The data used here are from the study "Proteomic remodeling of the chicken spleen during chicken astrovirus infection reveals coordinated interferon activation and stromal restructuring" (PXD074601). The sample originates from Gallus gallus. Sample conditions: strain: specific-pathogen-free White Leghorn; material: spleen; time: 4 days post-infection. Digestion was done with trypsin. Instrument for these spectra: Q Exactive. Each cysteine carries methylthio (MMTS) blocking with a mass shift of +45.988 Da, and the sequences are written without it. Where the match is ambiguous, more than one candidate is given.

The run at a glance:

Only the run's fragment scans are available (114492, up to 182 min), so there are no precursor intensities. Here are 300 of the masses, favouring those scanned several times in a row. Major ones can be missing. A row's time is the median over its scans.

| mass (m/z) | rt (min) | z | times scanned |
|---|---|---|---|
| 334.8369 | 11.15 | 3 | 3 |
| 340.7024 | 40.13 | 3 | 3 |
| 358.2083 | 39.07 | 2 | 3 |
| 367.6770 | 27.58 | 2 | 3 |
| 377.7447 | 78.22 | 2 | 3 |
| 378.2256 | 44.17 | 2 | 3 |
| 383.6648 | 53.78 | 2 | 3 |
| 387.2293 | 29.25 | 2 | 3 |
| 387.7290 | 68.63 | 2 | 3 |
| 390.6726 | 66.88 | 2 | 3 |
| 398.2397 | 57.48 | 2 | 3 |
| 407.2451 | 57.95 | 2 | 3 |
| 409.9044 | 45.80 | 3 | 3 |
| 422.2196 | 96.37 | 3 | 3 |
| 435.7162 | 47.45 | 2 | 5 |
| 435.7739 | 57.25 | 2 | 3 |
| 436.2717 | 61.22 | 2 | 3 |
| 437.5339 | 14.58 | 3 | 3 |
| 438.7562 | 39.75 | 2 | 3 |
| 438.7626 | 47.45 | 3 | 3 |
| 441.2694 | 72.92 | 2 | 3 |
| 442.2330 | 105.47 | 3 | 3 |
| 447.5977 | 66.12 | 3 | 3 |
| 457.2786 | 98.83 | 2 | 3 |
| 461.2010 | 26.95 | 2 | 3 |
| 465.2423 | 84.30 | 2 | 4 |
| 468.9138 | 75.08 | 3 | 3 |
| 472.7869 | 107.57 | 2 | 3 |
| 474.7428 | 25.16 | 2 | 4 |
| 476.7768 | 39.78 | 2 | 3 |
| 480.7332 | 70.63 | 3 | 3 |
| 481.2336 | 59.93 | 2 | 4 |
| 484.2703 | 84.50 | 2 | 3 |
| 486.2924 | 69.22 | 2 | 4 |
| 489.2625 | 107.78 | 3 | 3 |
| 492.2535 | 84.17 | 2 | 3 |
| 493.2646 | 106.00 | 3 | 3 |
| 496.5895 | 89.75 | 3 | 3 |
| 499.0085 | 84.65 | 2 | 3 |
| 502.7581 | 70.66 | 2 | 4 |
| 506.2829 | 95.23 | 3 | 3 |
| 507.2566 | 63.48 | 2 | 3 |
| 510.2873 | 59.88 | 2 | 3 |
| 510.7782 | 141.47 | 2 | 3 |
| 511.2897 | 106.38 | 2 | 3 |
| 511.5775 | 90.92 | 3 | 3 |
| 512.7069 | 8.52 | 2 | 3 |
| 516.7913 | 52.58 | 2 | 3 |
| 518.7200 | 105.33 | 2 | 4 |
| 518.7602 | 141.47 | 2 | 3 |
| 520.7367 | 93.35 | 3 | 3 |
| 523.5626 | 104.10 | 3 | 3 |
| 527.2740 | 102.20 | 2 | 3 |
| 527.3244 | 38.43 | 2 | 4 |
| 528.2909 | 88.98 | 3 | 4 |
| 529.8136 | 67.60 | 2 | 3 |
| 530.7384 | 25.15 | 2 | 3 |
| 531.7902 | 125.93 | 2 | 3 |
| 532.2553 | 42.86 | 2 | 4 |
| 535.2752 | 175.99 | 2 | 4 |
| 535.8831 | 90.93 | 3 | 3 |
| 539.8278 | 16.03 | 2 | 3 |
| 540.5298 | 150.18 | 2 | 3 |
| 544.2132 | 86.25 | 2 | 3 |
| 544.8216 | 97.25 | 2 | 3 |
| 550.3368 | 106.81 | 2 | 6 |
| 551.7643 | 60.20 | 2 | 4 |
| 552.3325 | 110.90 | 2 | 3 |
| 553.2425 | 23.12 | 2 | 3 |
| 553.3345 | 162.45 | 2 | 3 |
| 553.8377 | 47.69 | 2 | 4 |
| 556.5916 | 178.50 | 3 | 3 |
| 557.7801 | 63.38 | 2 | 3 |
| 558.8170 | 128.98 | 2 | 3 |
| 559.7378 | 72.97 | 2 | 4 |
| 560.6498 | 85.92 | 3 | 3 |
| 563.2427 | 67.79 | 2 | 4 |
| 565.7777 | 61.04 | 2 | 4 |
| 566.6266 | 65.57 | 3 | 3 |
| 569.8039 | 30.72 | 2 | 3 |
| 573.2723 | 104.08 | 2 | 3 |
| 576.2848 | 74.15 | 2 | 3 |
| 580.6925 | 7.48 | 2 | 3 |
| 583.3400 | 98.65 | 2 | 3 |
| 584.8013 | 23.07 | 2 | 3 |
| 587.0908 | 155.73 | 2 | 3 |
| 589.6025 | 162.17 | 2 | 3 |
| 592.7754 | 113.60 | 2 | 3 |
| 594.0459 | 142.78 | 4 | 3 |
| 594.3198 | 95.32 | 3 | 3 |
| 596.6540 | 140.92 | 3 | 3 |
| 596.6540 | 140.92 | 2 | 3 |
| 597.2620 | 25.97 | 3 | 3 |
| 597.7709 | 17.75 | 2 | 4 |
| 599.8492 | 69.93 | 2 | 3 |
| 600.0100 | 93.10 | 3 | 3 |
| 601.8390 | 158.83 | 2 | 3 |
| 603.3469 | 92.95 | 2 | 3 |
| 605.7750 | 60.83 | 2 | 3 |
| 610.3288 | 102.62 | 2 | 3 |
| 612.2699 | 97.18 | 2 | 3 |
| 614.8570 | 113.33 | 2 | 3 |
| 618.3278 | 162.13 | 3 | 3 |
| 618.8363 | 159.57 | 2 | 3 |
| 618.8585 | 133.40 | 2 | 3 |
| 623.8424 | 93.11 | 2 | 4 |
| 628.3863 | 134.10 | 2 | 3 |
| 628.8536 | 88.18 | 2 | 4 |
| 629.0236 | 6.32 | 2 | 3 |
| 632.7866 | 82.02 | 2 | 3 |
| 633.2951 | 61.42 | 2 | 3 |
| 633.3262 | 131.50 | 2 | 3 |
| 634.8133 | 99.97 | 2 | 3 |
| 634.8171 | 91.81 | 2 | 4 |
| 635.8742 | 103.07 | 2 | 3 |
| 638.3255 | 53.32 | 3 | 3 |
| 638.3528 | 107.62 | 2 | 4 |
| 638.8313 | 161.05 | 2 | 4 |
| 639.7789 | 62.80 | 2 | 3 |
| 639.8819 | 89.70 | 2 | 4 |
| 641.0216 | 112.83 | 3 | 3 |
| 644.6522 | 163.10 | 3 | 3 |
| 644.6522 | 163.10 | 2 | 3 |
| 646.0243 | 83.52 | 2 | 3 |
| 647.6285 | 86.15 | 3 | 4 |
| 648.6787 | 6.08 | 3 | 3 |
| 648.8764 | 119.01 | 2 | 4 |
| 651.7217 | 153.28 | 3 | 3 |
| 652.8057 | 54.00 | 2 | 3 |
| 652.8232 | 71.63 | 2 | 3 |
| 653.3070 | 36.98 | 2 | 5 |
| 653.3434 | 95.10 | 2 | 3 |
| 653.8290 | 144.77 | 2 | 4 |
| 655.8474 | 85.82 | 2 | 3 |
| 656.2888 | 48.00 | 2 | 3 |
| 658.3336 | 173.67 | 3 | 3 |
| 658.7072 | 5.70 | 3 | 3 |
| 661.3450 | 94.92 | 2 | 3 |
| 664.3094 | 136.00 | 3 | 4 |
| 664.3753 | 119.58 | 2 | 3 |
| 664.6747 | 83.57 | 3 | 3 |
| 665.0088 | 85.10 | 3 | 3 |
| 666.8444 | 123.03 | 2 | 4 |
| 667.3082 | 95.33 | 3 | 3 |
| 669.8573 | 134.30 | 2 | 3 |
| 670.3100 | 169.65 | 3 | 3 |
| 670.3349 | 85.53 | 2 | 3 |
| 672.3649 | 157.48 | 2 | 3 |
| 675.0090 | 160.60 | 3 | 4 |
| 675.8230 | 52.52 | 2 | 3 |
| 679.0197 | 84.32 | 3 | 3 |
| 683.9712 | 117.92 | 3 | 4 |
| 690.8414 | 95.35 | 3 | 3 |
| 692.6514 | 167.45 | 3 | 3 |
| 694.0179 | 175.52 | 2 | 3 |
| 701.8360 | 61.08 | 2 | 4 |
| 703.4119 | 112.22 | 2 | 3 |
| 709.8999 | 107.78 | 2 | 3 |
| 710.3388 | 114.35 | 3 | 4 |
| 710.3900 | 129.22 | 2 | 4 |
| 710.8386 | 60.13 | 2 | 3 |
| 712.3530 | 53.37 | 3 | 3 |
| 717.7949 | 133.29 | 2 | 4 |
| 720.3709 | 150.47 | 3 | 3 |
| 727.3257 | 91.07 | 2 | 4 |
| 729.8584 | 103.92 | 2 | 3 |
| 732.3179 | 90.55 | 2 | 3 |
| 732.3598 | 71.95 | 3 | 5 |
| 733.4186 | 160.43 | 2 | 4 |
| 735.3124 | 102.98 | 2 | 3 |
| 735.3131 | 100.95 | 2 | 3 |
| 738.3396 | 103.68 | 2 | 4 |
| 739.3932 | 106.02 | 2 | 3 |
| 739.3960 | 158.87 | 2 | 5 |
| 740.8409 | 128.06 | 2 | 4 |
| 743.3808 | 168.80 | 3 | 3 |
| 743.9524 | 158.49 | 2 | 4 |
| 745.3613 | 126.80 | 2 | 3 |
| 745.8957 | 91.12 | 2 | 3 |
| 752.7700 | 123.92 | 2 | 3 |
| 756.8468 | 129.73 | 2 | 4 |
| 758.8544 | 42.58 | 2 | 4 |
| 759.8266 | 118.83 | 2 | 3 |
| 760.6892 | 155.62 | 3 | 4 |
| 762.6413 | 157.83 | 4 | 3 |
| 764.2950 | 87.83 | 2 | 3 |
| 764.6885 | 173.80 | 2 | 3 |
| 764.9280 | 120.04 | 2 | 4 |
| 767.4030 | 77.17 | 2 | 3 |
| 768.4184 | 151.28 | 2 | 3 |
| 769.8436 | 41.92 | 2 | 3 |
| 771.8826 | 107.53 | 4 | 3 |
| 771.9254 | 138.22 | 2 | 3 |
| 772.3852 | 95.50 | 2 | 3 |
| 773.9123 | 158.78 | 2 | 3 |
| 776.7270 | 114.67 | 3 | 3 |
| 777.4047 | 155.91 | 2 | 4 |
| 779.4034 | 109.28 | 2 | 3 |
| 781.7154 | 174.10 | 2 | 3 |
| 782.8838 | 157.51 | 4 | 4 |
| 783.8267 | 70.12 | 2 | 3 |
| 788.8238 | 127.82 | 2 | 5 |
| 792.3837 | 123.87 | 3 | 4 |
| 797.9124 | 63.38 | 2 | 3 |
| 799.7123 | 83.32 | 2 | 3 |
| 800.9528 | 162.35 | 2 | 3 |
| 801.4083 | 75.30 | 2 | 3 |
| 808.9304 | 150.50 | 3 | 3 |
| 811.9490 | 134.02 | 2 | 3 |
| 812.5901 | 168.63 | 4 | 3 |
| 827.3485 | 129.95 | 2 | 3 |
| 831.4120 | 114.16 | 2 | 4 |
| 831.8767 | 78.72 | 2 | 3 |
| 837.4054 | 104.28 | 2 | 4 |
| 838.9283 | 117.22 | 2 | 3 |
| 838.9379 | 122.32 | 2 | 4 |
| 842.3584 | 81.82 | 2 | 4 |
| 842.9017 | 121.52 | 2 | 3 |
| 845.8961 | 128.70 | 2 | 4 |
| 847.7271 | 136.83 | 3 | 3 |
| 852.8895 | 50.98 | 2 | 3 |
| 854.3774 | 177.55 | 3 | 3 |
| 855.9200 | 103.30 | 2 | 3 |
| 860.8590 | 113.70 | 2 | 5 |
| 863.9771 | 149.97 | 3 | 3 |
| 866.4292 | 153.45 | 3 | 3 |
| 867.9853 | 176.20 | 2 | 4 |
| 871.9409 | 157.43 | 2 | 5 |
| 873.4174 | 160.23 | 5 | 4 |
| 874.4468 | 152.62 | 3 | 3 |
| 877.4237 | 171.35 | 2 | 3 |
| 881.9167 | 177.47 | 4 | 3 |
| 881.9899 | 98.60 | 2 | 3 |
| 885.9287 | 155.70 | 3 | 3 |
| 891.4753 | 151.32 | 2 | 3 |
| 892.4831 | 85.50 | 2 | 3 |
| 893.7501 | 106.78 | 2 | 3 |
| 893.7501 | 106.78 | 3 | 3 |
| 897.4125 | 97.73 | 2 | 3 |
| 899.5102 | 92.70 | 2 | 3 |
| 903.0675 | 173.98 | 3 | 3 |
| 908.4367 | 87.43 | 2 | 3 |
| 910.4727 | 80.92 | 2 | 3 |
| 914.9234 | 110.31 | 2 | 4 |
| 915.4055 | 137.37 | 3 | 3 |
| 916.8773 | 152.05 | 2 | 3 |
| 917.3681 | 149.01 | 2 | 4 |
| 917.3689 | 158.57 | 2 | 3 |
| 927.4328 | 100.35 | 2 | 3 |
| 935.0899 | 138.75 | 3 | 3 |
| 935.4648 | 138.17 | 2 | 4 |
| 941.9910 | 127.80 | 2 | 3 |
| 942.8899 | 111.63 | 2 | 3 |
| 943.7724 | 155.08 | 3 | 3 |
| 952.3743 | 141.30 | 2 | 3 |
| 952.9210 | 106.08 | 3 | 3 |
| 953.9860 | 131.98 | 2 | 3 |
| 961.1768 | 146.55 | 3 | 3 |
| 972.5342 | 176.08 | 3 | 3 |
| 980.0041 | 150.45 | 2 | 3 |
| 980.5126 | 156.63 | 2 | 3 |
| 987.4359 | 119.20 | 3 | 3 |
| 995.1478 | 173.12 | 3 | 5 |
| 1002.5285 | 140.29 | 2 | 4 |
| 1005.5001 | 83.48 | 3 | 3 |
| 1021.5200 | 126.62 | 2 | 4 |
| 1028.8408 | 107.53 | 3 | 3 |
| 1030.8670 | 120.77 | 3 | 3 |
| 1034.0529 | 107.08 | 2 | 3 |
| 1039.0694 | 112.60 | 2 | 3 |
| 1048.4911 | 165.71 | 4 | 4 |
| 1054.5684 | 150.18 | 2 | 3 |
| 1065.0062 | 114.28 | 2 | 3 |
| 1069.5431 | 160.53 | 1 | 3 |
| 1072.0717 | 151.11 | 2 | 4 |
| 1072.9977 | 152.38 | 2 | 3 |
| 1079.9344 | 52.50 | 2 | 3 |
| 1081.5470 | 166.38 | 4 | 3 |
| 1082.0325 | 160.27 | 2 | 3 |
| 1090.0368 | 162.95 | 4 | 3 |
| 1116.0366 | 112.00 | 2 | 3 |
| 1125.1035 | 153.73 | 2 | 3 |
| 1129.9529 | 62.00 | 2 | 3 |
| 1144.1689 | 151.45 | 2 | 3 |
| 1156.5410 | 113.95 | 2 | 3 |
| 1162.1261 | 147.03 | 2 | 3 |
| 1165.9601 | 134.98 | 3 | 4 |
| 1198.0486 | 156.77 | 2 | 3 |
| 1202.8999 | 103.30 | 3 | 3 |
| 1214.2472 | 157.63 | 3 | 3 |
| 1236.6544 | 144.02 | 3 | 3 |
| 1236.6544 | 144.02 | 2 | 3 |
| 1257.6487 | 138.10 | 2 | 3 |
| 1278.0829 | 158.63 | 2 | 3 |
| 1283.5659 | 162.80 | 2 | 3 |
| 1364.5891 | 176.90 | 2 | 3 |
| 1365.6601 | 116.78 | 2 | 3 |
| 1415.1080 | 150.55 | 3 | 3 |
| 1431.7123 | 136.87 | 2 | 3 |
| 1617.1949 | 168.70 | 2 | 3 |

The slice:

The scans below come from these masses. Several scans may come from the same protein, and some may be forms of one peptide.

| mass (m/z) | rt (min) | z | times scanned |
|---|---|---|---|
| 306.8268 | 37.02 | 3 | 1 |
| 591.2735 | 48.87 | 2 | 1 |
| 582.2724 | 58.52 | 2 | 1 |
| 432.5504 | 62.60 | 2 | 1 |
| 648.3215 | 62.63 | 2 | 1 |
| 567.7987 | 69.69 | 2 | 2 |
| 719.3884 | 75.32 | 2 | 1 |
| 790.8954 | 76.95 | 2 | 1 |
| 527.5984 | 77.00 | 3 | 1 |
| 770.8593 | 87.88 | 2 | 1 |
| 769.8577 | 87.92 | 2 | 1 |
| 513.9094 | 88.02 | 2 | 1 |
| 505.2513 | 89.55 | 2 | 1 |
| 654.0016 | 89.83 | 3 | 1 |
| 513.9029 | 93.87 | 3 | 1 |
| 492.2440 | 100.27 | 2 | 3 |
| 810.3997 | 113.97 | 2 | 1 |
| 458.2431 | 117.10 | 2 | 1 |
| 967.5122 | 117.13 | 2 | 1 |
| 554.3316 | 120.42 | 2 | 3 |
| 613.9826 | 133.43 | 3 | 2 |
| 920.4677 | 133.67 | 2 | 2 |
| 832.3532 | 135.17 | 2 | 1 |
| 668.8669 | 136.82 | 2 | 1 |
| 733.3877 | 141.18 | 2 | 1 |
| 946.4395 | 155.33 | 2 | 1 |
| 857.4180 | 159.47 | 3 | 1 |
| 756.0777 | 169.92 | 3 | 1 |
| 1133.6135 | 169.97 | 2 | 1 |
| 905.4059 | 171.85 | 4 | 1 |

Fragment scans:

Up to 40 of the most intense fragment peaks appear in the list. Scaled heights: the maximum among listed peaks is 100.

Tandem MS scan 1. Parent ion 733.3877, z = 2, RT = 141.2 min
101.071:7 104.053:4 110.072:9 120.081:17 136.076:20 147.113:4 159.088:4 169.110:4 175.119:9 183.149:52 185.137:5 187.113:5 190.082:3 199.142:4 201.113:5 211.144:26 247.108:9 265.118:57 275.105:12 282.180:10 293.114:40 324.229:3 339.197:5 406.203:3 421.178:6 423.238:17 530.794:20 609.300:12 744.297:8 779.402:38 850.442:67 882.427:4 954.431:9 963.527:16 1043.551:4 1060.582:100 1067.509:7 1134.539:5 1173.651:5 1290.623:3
Candidates, best first:
#1 EYLPIAGLADFTR, 0.99
From: Aspartate aminotransferase, mitochondrial (GOT2, P00508)
Fragment annotation: 120.081 = imm F | 136.076 = imm Y | 175.119 = y1 | 183.149 = int LP-CO | 211.144 = int LP | 265.118 = a2 | 275.105 = b2-H2O | 282.180 = int PIA | 293.114 = b2 | 324.229 = int LPI | 406.203 = b3 | 423.238 = y3 | 530.794 = y10^2+ | 609.300 = y5 | 779.402 = y7 | 850.442 = y8 | 963.527 = y9 | 1043.551 = b10 | 1060.582 = y10

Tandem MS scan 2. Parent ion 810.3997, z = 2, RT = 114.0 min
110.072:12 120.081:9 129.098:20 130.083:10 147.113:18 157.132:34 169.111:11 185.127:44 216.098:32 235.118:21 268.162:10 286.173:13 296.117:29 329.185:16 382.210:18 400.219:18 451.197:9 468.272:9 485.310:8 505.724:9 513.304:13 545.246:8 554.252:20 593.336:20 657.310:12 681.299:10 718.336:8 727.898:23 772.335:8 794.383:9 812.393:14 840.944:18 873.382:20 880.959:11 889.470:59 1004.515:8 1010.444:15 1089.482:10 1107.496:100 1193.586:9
Candidates, best first:
#1 ALTNLPHTDFTLCK, 0.99
From: Eukaryotic translation initiation factor 3 subunit K (EIF3K, A0A8V0Y9V5)
Fragment annotation: 110.072 = imm H | 120.081 = imm F | 147.113 = y1 | 157.132 = a2 | 185.127 = b2 | 216.098 = int TN | 235.118 = int PH | 268.162 = b3-H2O | 286.173 = b3 | 382.210 = b4-H2O | 400.219 = b4 | 451.197 = int PHTD | 485.310 = a5 | 505.724 = y8^2+ | 513.304 = b5 | 545.246 = y9-H2O^2+ | 554.252 = y9^2+ | 593.336 = b6-NH3 | 657.310 = y5 | 718.336 = y12^2+ | 772.335 = y6 | 873.382 = y7 | 1010.444 = y8 | 1089.482 = y9-H2O | 1107.496 = y9 | 1193.586 = b11-H2O

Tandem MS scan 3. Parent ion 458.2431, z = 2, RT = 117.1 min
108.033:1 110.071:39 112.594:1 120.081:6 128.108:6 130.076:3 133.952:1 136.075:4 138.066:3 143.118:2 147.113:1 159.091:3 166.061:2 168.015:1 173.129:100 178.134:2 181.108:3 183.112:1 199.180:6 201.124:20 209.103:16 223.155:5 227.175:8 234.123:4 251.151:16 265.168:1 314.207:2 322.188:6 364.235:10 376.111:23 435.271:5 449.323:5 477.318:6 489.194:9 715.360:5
Candidates, best first:
#1 SIILLHAC, 0.95
From: Aspartate aminotransferase, mitochondrial (GOT2, P00508)
Fragment annotation: 110.071 = imm H | 168.015 = y1 | 173.129 = a2 | 181.108 = int HA-CO | 183.112 = b2-H2O | 199.180 = int II-CO | 201.124 = b2 | 209.103 = int HA | 223.155 = int LH-CO | 227.175 = int II | 251.151 = int LH | 314.207 = b3 | 322.188 = int LHA | 364.235 = int LLH | 376.111 = y3 | 435.271 = int LLHA | 477.318 = int ILLH | 489.194 = y4 | 715.360 = y6

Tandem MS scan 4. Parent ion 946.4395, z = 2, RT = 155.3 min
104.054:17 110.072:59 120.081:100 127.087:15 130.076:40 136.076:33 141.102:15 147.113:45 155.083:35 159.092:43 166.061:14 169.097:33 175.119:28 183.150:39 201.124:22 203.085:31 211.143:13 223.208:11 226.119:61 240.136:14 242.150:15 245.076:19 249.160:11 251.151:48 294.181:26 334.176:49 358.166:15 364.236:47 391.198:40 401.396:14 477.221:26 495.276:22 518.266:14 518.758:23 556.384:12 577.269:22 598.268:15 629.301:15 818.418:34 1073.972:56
Candidates, best first: unknown

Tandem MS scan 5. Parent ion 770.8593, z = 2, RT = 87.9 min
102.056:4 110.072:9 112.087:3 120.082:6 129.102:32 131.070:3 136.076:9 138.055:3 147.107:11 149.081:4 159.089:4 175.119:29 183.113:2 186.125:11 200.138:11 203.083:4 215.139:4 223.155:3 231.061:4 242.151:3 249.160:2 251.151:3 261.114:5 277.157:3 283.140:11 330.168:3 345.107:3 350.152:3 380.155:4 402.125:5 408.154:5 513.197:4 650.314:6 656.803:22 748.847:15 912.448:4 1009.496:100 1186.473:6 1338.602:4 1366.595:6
Candidates, best first:
#1 DDNGKPYVLNCVR with an M+2 precursor, 0.99
From: a variant or close relative of Aspartate aminotransferase, mitochondrial (GOT2, P00508)
Fragment annotation: 112.087 = imm R-NH3 | 136.076 = imm Y | 175.119 = y1 | 186.125 = int GK | 231.061 = b2 | 345.107 = b3 | 402.125 = b4 | 513.197 = b5-NH3 | 650.314 = y5 | 912.448 = y7 | 1009.496 = y8

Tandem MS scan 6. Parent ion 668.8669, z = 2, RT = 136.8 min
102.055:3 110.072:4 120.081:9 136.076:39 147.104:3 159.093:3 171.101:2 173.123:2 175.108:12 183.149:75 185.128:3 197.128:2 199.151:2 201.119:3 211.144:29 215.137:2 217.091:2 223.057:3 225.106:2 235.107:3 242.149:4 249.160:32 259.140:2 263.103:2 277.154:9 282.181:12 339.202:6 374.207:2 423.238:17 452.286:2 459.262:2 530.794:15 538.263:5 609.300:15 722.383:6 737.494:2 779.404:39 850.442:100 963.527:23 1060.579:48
Compared with scan 1, this peptide measures about 129.04 Da lighter. Shared peaks include scan 1's y3, y5, y7, y8, y9, y10 and y10^2+. Moved by the same mass: that scan's b3 to 277.154 (b2 here).
Candidates, best first:
#1 YLPIAGLADFTR, 0.99
From: Aspartate aminotransferase, mitochondrial (GOT2, P00508)
Fragment annotation: 120.081 = imm F | 136.076 = imm Y | 183.149 = int LP-CO | 185.128 = int IA | 211.144 = int LP | 235.107 = int DF-CO | 242.149 = int IAG | 249.160 = a2 | 263.103 = int DF | 277.154 = b2 | 282.181 = int PIA | 339.202 = int PIAG | 374.207 = b3 | 423.238 = y3 | 452.286 = int PIAGL | 530.794 = y10^2+ | 538.263 = y4 | 609.300 = y5 | 722.383 = y6 | 779.404 = y7 | 850.442 = y8 | 963.527 = y9 | 1060.579 = y10

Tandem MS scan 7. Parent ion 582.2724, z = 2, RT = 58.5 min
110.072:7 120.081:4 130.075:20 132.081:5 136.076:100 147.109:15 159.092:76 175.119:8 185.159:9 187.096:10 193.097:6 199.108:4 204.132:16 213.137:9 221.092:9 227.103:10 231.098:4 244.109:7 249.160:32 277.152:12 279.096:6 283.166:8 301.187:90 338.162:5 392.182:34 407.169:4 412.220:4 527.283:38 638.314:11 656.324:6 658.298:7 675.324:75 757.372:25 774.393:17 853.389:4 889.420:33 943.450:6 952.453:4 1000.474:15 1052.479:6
Candidates, best first:
#1 YGWTEPEPGK, 0.99
From: Eukaryotic translation initiation factor 3 subunit K (EIF3K, A0A8V0Y9V5)
Fragment annotation: 136.076 = imm Y | 159.092 = imm W | 193.097 = a2 | 199.108 = int EP-CO | 204.132 = y2 | 221.092 = b2 | 227.103 = int EP | 231.098 = int TE | 244.109 = int GW | 301.187 = y3 | 407.169 = b3 | 412.220 = y4-H2O | 527.283 = y5 | 638.314 = y6-H2O | 656.324 = y6 | 757.372 = y7 | 943.450 = y8 | 1000.474 = y9

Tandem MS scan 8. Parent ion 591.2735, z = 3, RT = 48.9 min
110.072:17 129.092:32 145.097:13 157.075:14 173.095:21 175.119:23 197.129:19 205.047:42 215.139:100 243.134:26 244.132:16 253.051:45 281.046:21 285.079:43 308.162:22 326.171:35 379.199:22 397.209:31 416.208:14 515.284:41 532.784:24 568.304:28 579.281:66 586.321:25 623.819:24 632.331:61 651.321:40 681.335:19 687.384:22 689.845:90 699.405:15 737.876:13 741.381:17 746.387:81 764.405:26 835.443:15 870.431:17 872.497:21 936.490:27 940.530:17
Candidates, best first:
#1 CMIDQAHQEERPIR, 0.90
From: Eukaryotic translation initiation factor 3 subunit K (EIF3K, A0A8V0Y9V5)
Fragment annotation: 110.072 = imm H | 175.119 = y1 | 253.051 = a2 | 281.046 = b2 | 532.784 = y8^2+ | 568.304 = y9^2+ | 623.819 = y10-NH3^2+ | 632.331 = y10^2+ | 681.335 = y11-NH3^2+ | 689.845 = y11^2+ | 737.876 = y12-NH3^2+ | 746.387 = y12^2+

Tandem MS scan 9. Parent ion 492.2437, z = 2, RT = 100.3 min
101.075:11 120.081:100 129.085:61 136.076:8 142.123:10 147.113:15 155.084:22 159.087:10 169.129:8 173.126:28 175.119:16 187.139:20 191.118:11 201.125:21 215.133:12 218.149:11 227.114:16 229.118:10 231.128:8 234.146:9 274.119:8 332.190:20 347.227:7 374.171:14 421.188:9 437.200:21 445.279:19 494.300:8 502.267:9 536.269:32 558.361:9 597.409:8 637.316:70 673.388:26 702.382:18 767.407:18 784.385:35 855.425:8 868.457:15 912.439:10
Candidates, best first:
#1 AGAFTVICR, 0.99
From: Aspartate aminotransferase, mitochondrial (GOT2, P00508)
Fragment annotation: 120.081 = imm F | 175.119 = y1 | 437.200 = y3 | 536.269 = y4 | 637.316 = y5 | 784.385 = y6 | 855.425 = y7 | 912.439 = y8

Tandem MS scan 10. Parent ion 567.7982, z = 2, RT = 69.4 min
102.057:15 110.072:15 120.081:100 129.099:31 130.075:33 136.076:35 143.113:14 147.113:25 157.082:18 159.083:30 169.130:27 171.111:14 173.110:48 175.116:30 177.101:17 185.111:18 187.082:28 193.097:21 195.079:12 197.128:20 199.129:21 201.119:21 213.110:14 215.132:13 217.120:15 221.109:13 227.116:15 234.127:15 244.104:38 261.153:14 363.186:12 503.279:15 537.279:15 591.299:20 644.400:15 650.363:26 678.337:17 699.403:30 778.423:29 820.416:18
Candidates, best first:
#1 DAGLQLQAYR, 0.90
From: Aspartate aminotransferase, mitochondrial (GOT2, P00508)
Fragment annotation: 136.076 = imm Y | 175.116 = y1 | 537.279 = y4 | 650.363 = y5 | 778.423 = y6

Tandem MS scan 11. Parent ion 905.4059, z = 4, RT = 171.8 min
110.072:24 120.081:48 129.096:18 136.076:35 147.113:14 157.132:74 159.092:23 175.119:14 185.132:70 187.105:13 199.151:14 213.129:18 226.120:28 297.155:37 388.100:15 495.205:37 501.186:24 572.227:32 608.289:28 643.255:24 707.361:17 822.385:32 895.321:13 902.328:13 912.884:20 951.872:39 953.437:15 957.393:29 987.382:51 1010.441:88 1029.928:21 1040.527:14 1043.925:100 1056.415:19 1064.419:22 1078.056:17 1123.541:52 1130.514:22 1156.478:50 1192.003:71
Candidates, best first:
#1 AIVDCGFEHPSEVQHECIPQAILGMDVLCQAK, 0.90
From: Spliceosome RNA helicase DDX39B (DDX39B, Q5ZHZ0)
Fragment annotation: 110.072 = imm H | 120.081 = imm F | 147.113 = y1 | 157.132 = a2 | 185.132 = b2 | 226.120 = int PQ | 297.155 = int PQA | 495.205 = y4 | 608.289 = y5 | 707.361 = y6 | 822.385 = y7 | 912.884 = b16^2+ | 953.437 = y8 | 987.382 = b17^2+ | 1010.441 = y9 | 1043.925 = b18^2+ | 1123.541 = y10 | 1156.478 = b20^2+ | 1192.003 = b21^2+

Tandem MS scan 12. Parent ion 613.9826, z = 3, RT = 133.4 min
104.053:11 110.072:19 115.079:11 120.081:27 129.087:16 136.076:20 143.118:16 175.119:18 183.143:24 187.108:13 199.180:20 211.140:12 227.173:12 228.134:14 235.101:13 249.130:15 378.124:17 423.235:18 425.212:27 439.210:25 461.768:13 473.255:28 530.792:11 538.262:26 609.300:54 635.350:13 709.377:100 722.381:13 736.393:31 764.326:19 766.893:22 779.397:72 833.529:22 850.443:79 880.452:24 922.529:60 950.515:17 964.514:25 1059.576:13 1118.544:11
Relative to scan 1, this peptide measures about 374.17 Da heavier. Shared peaks include that scan's y1, y3, y5, y7, y8 and y10^2+.
Candidates, best first:
#1 MDKEYLPIAGLADFTR, 0.99
From: Aspartate aminotransferase, mitochondrial (GOT2, P00508)
Fragment annotation: 104.053 = imm M | 120.081 = imm F | 136.076 = imm Y | 175.119 = y1 | 423.235 = y3 | 439.210 = b7^2+ | 530.792 = y10^2+ | 538.262 = y4 | 609.300 = y5 | 722.381 = y6 | 779.397 = y7 | 850.443 = y8

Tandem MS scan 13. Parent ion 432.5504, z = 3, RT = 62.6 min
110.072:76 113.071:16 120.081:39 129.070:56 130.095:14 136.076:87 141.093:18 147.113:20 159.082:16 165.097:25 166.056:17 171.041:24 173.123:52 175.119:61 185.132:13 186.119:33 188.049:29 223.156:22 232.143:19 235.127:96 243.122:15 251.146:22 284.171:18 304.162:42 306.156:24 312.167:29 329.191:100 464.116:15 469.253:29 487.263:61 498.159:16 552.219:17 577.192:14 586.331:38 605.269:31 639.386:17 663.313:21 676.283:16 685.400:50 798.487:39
Candidates, best first:
#1 NCPHIVVGTPGR, 0.99
From: Spliceosome RNA helicase DDX39B (DDX39B, Q5ZHZ0)
Fragment annotation: 110.072 = imm H | 175.119 = y1 | 232.143 = y2 | 235.127 = y5-H2O^2+ | 312.167 = y3-NH3 | 329.191 = y3 | 469.253 = y5-H2O | 487.263 = y5 | 498.159 = b4 | 586.331 = y6 | 685.400 = y7 | 798.487 = y8

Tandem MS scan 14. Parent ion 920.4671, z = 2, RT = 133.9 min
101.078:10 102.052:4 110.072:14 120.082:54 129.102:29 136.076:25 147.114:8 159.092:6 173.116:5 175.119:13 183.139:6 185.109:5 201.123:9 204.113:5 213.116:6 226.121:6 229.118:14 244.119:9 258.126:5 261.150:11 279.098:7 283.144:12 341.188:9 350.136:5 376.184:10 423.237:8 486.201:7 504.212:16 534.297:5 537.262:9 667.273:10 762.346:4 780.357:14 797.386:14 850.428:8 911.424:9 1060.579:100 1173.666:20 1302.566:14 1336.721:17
Same neutral mass as scan 12, at another charge. Recurring here: that scan's y1, y3 and y8.
Candidates, best first:
#1 MDKEYLPIAGLADFTR, 0.90
From: Aspartate aminotransferase, mitochondrial (GOT2, P00508)
Fragment annotation: 120.082 = imm F | 136.076 = imm Y | 175.119 = y1 | 423.237 = y3 | 486.201 = b4-H2O | 504.212 = b4 | 667.273 = b5 | 762.346 = b6-H2O | 780.357 = b6 | 850.428 = y8 | 1060.579 = y10 | 1173.666 = y11 | 1336.721 = y12

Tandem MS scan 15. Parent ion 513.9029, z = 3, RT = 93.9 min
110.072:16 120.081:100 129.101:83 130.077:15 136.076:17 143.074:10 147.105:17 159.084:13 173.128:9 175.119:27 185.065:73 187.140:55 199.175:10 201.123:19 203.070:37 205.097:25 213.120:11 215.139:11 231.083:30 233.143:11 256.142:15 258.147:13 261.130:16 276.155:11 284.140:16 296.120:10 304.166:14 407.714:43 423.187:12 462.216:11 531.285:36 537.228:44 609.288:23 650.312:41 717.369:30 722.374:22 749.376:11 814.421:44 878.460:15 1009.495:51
Candidates, best first:
#1 DDN[Deamidated]GKPYVLNCVR, 0.90
From: a variant or close relative of Aspartate aminotransferase, mitochondrial (GOT2, P00508)
Fragment annotation: 136.076 = imm Y | 175.119 = y1 | 423.187 = y3 | 537.228 = y4 | 650.312 = y5 | 749.376 = y6 | 1009.495 = y8

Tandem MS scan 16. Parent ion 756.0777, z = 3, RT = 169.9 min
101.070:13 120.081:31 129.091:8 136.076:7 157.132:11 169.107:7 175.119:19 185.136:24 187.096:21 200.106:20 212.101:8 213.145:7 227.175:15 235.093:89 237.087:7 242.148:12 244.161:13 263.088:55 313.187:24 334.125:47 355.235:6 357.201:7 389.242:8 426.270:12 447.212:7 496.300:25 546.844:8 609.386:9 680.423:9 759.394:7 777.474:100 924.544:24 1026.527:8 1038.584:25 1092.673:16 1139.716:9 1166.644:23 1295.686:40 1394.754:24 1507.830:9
Candidates, best first:
#1 CIALAQLLVEQNFPAIAIHR, 0.99
From: Spliceosome RNA helicase DDX39B (DDX39B, Q5ZHZ0)
Fragment annotation: 101.070 = imm Q | 120.081 = imm F | 175.119 = y1 | 227.175 = int LL | 235.093 = a2 | 242.148 = int QL | 263.088 = b2 | 313.187 = int LAQ | 334.125 = b3 | 355.235 = int QLL | 389.242 = y7^2+ | 426.270 = int LAQL | 447.212 = b4 | 496.300 = y4 | 609.386 = y5 | 680.423 = y6 | 759.394 = b7 | 777.474 = y7 | 924.544 = y8 | 1038.584 = y9 | 1166.644 = y10 | 1295.686 = y11 | 1394.754 = y12 | 1507.830 = y13

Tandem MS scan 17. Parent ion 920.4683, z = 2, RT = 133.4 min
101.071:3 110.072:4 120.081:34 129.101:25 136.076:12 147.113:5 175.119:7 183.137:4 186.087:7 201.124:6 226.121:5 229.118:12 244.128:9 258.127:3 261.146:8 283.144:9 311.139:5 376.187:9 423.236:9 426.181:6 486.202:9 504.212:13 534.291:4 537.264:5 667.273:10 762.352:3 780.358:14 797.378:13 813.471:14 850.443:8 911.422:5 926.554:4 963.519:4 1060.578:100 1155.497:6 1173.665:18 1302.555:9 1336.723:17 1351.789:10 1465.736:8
Same precursor as scan 14. Recurring here: scan 14's b5, b6, y1, y3, y8, y10, y11 and y12.
Candidates, best first:
#1 MDKEYLPIAGLADFTR, 0.90
From: Aspartate aminotransferase, mitochondrial (GOT2, P00508)
Fragment annotation: 120.081 = imm F | 136.076 = imm Y | 175.119 = y1 | 244.128 = int DK | 423.236 = y3 | 486.202 = b4-H2O | 504.212 = b4 | 534.291 = int KEYL | 667.273 = b5 | 762.352 = b6-H2O | 780.358 = b6 | 850.443 = y8 | 963.519 = y9 | 1060.578 = y10 | 1173.665 = y11 | 1336.723 = y12
Another precursor seems to contribute: IDFYFDENPYFENK (2+), giving 147.113 = y1 | 229.118 = b2 | 376.187 = b3 | 537.264 = y4 | 797.378 = y6 | 911.422 = y7 | 1155.497 = y9 | 1302.555 = y10

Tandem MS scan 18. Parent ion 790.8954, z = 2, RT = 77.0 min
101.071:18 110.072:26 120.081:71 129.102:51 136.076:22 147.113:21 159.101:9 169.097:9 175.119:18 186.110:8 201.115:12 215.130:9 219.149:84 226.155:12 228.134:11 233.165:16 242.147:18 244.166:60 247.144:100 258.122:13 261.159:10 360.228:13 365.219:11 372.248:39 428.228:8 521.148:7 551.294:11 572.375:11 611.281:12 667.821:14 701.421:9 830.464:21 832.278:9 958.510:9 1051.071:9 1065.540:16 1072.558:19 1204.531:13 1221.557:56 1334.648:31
Candidates, best first:
#1 VFICNQEESIKPK, 0.99
From: Eukaryotic translation initiation factor 3 subunit K (EIF3K, A0A8V0Y9V5)
Fragment annotation: 101.071 = imm Q | 120.081 = imm F | 129.102 = y1-H2O | 147.113 = y1 | 219.149 = a2 | 226.155 = y2-H2O | 233.165 = int FI-CO | 244.166 = y2 | 247.144 = b2 | 261.159 = int FI | 360.228 = b3 | 521.148 = int CNQE | 572.375 = y5 | 611.281 = y10^2+ | 667.821 = y11^2+ | 701.421 = y6 | 830.464 = y7 | 958.510 = y8 | 1072.558 = y9 | 1204.531 = y10-NH3 | 1221.557 = y10 | 1334.648 = y11

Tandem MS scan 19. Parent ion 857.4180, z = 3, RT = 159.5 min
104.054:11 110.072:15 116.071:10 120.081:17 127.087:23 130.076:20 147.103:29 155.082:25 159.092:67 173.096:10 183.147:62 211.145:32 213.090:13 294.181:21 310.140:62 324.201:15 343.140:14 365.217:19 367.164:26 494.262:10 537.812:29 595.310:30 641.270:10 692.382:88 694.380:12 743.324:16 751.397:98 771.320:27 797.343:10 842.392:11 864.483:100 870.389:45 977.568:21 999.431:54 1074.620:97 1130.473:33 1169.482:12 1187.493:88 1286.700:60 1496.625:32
Candidates, best first:
#1 SSWWSHVEMGPPDPILGVTEAFK, 0.99
From: Aspartate aminotransferase, mitochondrial (GOT2, P00508)
Fragment annotation: 104.054 = imm M | 110.072 = imm H | 120.081 = imm F | 127.087 = int GP-CO | 155.082 = int GP | 159.092 = imm W | 183.147 = int PI-CO | 211.145 = int PI | 294.181 = y2 | 310.140 = int PPD | 343.140 = b3-H2O | 365.217 = y3 | 367.164 = int GPPD | 494.262 = y4 | 537.812 = y10^2+ | 595.310 = y5 | 692.382 = y13^2+ | 694.380 = y6 | 743.324 = a6 | 751.397 = y7 | 771.320 = b6 | 797.343 = b14^2+ | 842.392 = a7 | 864.483 = y8 | 870.389 = b7 | 977.568 = y9 | 999.431 = b8 | 1074.620 = y10 | 1130.473 = b9 | 1169.482 = b10-H2O | 1187.493 = b10 | 1286.700 = y12 | 1496.625 = b13

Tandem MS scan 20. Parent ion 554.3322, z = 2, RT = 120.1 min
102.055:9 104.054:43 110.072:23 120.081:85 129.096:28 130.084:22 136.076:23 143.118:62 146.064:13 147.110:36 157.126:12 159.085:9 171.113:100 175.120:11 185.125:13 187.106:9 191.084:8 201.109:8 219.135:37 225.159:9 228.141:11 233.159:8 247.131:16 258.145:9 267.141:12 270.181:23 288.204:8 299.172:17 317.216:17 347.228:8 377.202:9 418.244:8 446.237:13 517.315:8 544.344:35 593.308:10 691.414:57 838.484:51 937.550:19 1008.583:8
Candidates, best first:
#1 VAVFFGGLAVK, 0.99
From: Spliceosome RNA helicase DDX39B (DDX39B, Q5ZHZ0)
Fragment annotation: 120.081 = imm F | 130.084 = y1-NH3 | 143.118 = a2 | 147.110 = y1 | 171.113 = b2 | 270.181 = b3 | 299.172 = int GGLA | 317.216 = y3 | 544.344 = y6 | 691.414 = y7 | 838.484 = y8 | 937.550 = y9 | 1008.583 = y10

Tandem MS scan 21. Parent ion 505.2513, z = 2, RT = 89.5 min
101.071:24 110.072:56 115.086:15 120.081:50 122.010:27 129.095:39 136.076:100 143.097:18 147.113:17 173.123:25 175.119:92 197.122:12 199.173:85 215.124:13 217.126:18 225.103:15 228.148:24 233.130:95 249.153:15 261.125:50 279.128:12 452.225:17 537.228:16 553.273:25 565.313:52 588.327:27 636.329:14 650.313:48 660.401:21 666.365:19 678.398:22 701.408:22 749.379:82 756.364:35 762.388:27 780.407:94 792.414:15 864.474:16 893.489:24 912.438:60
Compared with scan 15, this peptide measures about 530.20 Da lighter. Recurring here: scan 15's y1, y4, y5 and y6.
Candidates, best first:
#1 PYVLNCVR, 0.99
From: a variant or close relative of Aspartate aminotransferase, mitochondrial (GOT2, P00508)
Fragment annotation: 136.076 = imm Y | 175.119 = y1 | 233.130 = a2 | 261.125 = b2 | 537.228 = y4 | 650.313 = y5 | 749.379 = y6 | 912.438 = y7

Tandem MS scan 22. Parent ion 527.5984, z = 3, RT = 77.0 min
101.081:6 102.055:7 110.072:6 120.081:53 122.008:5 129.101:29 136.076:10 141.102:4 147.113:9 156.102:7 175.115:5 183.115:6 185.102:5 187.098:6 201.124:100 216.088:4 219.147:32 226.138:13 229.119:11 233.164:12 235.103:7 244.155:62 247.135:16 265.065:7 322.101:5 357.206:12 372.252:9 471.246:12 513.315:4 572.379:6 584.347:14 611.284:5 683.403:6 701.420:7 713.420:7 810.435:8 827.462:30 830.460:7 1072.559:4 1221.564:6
The same neutral mass as scan 18, in a different charge state and at about the same time. Recurring here: scan 18's y1, y5, y6, y7, y9, y10 and y10^2+.
Candidates, best first:
#1 VFICNQEESIKPK, 0.99
From: Eukaryotic translation initiation factor 3 subunit K (EIF3K, A0A8V0Y9V5)
Fragment annotation: 102.055 = imm E | 120.081 = imm F | 129.101 = y1-H2O | 147.113 = y1 | 219.147 = a2 | 471.246 = y8-NH3^2+ | 572.379 = y5 | 611.284 = y10^2+ | 683.403 = y6-H2O | 701.420 = y6 | 830.460 = y7 | 1072.559 = y9 | 1221.564 = y10

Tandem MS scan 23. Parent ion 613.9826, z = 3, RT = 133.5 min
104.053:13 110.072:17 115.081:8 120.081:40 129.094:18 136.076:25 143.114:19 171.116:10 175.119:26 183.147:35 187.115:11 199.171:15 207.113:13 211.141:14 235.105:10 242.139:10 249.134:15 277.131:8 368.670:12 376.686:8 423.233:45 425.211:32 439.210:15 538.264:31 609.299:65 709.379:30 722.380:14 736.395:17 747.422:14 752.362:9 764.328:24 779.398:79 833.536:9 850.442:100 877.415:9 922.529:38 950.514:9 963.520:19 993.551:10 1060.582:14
The same precursor as scan 12 and at about the same time. Recurring here: that scan's b7^2+, y1, y3, y4, y5, y6, y7 and y8.
Candidates, best first:
#1 MDKEYLPIAGLADFTR, 0.99
From: Aspartate aminotransferase, mitochondrial (GOT2, P00508)
Fragment annotation: 104.053 = imm M | 120.081 = imm F | 136.076 = imm Y | 175.119 = y1 | 423.233 = y3 | 439.210 = b7^2+ | 538.264 = y4 | 609.299 = y5 | 722.380 = y6 | 779.398 = y7 | 850.442 = y8 | 877.415 = b7 | 963.520 = y9 | 1060.582 = y10

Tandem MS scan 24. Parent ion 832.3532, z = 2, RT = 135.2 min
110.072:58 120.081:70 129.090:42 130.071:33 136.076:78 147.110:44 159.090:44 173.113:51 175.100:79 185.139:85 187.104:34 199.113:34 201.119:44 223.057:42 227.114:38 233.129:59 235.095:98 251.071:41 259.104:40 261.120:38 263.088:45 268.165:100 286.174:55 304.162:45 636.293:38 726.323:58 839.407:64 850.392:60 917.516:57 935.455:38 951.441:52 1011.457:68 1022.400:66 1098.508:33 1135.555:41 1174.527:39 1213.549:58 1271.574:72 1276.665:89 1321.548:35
Candidates, best first:
#1 TCSLDFTGAMEDISK, 0.90
From: Aspartate aminotransferase, mitochondrial (GOT2, P00508)
Fragment annotation: 120.081 = imm F | 223.057 = a2 | 850.392 = y8 | 951.441 = y9 | 1098.508 = y10 | 1213.549 = y11

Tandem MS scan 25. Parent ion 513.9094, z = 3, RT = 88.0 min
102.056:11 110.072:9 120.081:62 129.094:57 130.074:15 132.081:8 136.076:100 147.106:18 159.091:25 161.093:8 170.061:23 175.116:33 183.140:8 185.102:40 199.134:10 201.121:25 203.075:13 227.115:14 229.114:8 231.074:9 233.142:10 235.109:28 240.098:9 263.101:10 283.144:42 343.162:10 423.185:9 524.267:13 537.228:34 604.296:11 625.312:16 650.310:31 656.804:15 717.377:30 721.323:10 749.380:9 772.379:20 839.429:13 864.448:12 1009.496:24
Candidates, best first:
#1 DDNGKPYVLNCVR with an M+1 precursor, 0.98
From: a variant or close relative of Aspartate aminotransferase, mitochondrial (GOT2, P00508)
Fragment annotation: 136.076 = imm Y | 175.116 = y1 | 423.185 = y3 | 537.228 = y4 | 650.310 = y5 | 749.380 = y6 | 1009.496 = y8

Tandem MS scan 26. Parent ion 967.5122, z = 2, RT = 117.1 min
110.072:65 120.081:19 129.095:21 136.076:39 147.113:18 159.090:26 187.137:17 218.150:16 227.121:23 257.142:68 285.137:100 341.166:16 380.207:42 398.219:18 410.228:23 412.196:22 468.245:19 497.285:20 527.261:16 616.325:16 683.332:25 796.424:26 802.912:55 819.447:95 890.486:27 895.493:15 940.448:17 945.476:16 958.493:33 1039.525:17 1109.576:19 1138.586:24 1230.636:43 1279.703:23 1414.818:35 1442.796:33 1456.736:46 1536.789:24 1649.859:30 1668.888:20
Candidates, best first:
#1 HFIEQGIDVVLSQSYAK, 0.90
From: Aspartate aminotransferase, mitochondrial (GOT2, P00508)
Fragment annotation: 110.072 = imm H | 120.081 = imm F | 136.076 = imm Y | 147.113 = y1 | 218.150 = y2 | 257.142 = a2 | 285.137 = b2 | 380.207 = b3-H2O | 398.219 = b3 | 468.245 = y4 | 527.261 = b4 | 683.332 = y6 | 796.424 = y7 | 895.493 = y8 | 940.448 = b8 | 958.493 = p-H2O^2+ | 1039.525 = b9 | 1109.576 = y10 | 1138.586 = b10 | 1279.703 = y12 | 1536.789 = y14 | 1649.859 = y15

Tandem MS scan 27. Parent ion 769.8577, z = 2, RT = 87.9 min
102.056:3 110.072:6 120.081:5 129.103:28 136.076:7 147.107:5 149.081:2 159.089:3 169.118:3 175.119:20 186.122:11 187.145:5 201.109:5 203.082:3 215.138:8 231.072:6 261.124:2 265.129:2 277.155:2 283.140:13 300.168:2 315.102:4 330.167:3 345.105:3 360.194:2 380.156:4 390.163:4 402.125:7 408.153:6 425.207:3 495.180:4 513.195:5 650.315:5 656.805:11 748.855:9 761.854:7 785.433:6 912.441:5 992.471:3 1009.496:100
Compared with scan 15, the neutral mass is about 0.99 Da lighter. Shared peaks include scan 15's y1, y5 and y8.
Candidates, best first:
#1 DDNGKPYVLNCVR, 0.95
From: a variant or close relative of Aspartate aminotransferase, mitochondrial (GOT2, P00508)
Fragment annotation: 136.076 = imm Y | 175.119 = y1 | 186.122 = int GK | 261.124 = int PY | 300.168 = int NGK | 345.105 = b3 | 360.194 = int PYV | 402.125 = b4 | 513.195 = b5-NH3 | 650.315 = y5 | 912.441 = y7 | 992.471 = y8-NH3 | 1009.496 = y8

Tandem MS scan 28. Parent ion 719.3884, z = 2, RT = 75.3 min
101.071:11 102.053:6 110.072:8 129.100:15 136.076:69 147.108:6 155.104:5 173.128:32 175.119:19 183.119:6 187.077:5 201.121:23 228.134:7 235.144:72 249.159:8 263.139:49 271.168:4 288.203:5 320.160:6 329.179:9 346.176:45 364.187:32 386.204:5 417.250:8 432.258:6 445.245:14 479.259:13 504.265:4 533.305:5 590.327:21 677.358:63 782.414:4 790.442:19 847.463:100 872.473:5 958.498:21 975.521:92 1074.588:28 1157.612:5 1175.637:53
Candidates, best first:
#1 YVTVQGISGTGSLR, 0.99
From: Aspartate aminotransferase, mitochondrial (GOT2, P00508)
Fragment annotation: 101.071 = imm Q | 136.076 = imm Y | 175.119 = y1 | 228.134 = int VQ | 235.144 = a2 | 263.139 = b2 | 288.203 = y2 | 329.179 = int TVQ | 346.176 = b3-H2O | 364.187 = b3 | 386.204 = int TVQG | 432.258 = y4 | 445.245 = b4-H2O | 479.259 = y10-H2O^2+ | 533.305 = y5 | 590.327 = y6 | 677.358 = y7 | 790.442 = y8 | 847.463 = y9 | 958.498 = y10-NH3 | 975.521 = y10 | 1074.588 = y11 | 1175.637 = y12

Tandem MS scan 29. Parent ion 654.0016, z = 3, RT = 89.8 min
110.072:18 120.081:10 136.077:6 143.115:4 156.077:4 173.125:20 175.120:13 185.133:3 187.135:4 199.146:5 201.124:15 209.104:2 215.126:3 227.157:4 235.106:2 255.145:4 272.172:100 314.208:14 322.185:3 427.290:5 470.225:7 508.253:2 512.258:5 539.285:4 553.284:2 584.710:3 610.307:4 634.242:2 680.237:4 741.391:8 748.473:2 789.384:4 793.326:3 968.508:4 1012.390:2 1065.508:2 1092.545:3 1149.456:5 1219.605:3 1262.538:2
Candidates, best first:
#1 SIILLHACAHNPTGVDPR, 0.99
From: Aspartate aminotransferase, mitochondrial (GOT2, P00508)
Fragment annotation: 110.072 = imm H | 175.120 = y1 | 201.124 = b2 | 209.104 = int HA | 255.145 = y2-NH3 | 272.172 = y2 | 314.208 = b3 | 322.185 = int LHA | 427.290 = b4 | 470.225 = int PTGVD | 553.284 = b10^2+ | 610.307 = b11^2+ | 741.391 = y7 | 748.473 = b7 | 968.508 = b9 | 1219.605 = b11

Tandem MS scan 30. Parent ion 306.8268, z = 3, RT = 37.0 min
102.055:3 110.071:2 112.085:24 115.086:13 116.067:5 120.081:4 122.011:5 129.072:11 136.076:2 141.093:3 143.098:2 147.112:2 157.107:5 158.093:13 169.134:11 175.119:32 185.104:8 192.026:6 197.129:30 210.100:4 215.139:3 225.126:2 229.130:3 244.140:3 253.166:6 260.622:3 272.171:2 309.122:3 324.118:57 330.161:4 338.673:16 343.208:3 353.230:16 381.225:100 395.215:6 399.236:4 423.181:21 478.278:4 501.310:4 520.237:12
Candidates, best first:
#1 EIRPVCR, 0.99
From: Spliceosome RNA helicase DDX39B (DDX39B, Q5ZHZ0)
Fragment annotation: 102.055 = a1 | 157.107 = y1-H2O | 158.093 = y1-NH3 | 169.134 = int PV-CO | 175.119 = y1 | 197.129 = int PV | 215.139 = a2 | 225.126 = b2-H2O | 260.622 = y4^2+ | 324.118 = y2 | 330.161 = y5-NH3^2+ | 338.673 = y5^2+ | 353.230 = int RPV | 381.225 = b3-H2O | 395.215 = y6^2+ | 399.236 = b3 | 423.181 = y3 | 478.278 = b4-H2O | 520.237 = y4

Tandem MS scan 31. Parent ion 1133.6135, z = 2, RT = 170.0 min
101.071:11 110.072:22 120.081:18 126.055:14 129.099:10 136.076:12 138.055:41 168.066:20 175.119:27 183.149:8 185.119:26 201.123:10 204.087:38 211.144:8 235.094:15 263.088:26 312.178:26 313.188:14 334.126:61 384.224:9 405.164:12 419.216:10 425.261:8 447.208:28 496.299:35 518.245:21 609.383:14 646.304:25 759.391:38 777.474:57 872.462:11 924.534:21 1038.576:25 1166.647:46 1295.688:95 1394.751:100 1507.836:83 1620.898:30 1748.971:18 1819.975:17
The same neutral mass as scan 16, at another charge and at about the same time. Shared peaks include scan 16's y5, y7, y8, y9, y10, y11, y12 and y13.
Candidates, best first:
#1 CIALAQLLVEQNFPAIAIHR, 0.99
From: Spliceosome RNA helicase DDX39B (DDX39B, Q5ZHZ0)
Fragment annotation: 101.071 = imm Q | 110.072 = imm H | 120.081 = imm F | 175.119 = y1 | 235.094 = a2 | 263.088 = b2 | 312.178 = y2 | 313.188 = int LAQ | 334.126 = b3 | 384.224 = int ALAQ | 419.216 = a4 | 425.261 = y3 | 447.208 = b4 | 496.299 = y4 | 518.245 = b5 | 609.383 = y5 | 646.304 = b6 | 759.391 = b7 | 777.474 = y7 | 872.462 = b8 | 924.534 = y8 | 1038.576 = y9 | 1166.647 = y10 | 1295.688 = y11 | 1394.751 = y12 | 1507.836 = y13 | 1620.898 = y14 | 1748.971 = y15

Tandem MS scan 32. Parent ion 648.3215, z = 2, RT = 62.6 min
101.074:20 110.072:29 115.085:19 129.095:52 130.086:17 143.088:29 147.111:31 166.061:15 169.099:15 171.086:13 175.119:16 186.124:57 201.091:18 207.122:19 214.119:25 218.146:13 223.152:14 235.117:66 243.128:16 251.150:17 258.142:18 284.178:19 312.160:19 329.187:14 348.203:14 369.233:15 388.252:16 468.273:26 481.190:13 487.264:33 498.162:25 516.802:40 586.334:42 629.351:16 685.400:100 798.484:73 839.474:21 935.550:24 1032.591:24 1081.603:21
The same neutral mass as scan 13, at another charge and at about the same time. Recurring here: scan 13's b4, y1, y5, y6, y7 and y8.
Candidates, best first:
#1 NCPHIVVGTPGR, 0.99
From: Spliceosome RNA helicase DDX39B (DDX39B, Q5ZHZ0)
Fragment annotation: 110.072 = imm H | 175.119 = y1 | 235.117 = int PH | 251.150 = int HI | 348.203 = int PHI | 468.273 = y9^2+ | 487.264 = y5 | 498.162 = b4 | 516.802 = y10^2+ | 586.334 = y6 | 685.400 = y7 | 798.484 = y8 | 935.550 = y9 | 1032.591 = y10

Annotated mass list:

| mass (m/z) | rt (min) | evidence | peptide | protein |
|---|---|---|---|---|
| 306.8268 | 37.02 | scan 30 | EIRPVCR | DDX39B |
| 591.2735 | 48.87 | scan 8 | CMIDQAHQEERPIR | EIF3K |
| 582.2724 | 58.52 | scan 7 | YGWTEPEPGK | EIF3K |
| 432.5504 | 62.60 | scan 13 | NCPHIVVGTPGR | DDX39B |
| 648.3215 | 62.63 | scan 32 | NCPHIVVGTPGR | DDX39B |
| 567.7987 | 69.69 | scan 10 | DAGLQLQAYR | GOT2 |
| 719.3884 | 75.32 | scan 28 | YVTVQGISGTGSLR | GOT2 |
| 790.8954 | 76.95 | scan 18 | VFICNQEESIKPK | EIF3K |
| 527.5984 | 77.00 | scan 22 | VFICNQEESIKPK | EIF3K |
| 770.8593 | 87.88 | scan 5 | DDNGKPYVLNCVR with an M+2 precursor | a variant or close relative of GOT2 |
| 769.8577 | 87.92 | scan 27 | DDNGKPYVLNCVR | a variant or close relative of GOT2 |
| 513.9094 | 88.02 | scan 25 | DDNGKPYVLNCVR with an M+1 precursor | a variant or close relative of GOT2 |
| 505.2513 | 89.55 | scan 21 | PYVLNCVR | a variant or close relative of GOT2 |
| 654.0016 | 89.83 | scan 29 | SIILLHACAHNPTGVDPR | GOT2 |
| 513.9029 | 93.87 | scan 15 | DDN[Deamidated]GKPYVLNCVR | a variant or close relative of GOT2 |
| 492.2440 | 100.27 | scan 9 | AGAFTVICR | GOT2 |
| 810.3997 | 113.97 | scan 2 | ALTNLPHTDFTLCK | EIF3K |
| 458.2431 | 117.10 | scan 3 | SIILLHAC | GOT2 |
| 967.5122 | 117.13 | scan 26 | HFIEQGIDVVLSQSYAK | GOT2 |
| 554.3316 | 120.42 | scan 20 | VAVFFGGLAVK | DDX39B |
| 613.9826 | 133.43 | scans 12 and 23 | MDKEYLPIAGLADFTR | GOT2 |
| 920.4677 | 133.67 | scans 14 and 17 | MDKEYLPIAGLADFTR | GOT2 |
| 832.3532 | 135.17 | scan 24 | TCSLDFTGAMEDISK | GOT2 |
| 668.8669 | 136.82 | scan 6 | YLPIAGLADFTR | GOT2 |
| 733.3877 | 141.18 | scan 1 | EYLPIAGLADFTR | GOT2 |
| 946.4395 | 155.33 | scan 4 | unlabelled | - |
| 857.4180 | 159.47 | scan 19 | SSWWSHVEMGPPDPILGVTEAFK | GOT2 |
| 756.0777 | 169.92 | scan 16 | CIALAQLLVEQNFPAIAIHR | DDX39B |
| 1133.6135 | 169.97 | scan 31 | CIALAQLLVEQNFPAIAIHR | DDX39B |
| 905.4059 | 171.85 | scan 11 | AIVDCGFEHPSEVQHECIPQAILGMDVLCQAK | DDX39B |

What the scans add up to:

- Scans 1, 3, 5, 6, 9, 10, 12, 14, 15, 17, 19, 21, 23, 24, 25, 26, 27, 28 and 29: 13 peptides of Aspartate aminotransferase, mitochondrial (GOT2, P00508) or of its close relatives.
- Scans 2, 7, 8, 18 and 22: 4 peptides of Eukaryotic translation initiation factor 3 subunit K (EIF3K, A0A8V0Y9V5). These scans cover residues 105-132 and 209-231 of its 337 residues.
- Scans 11, 13, 16, 20, 30, 31 and 32: 5 peptides of Spliceosome RNA helicase DDX39B (DDX39B, Q5ZHZ0). These scans cover residues 59-90, 145-155, 164-175, 234-240 and 300-319 of its 428 residues.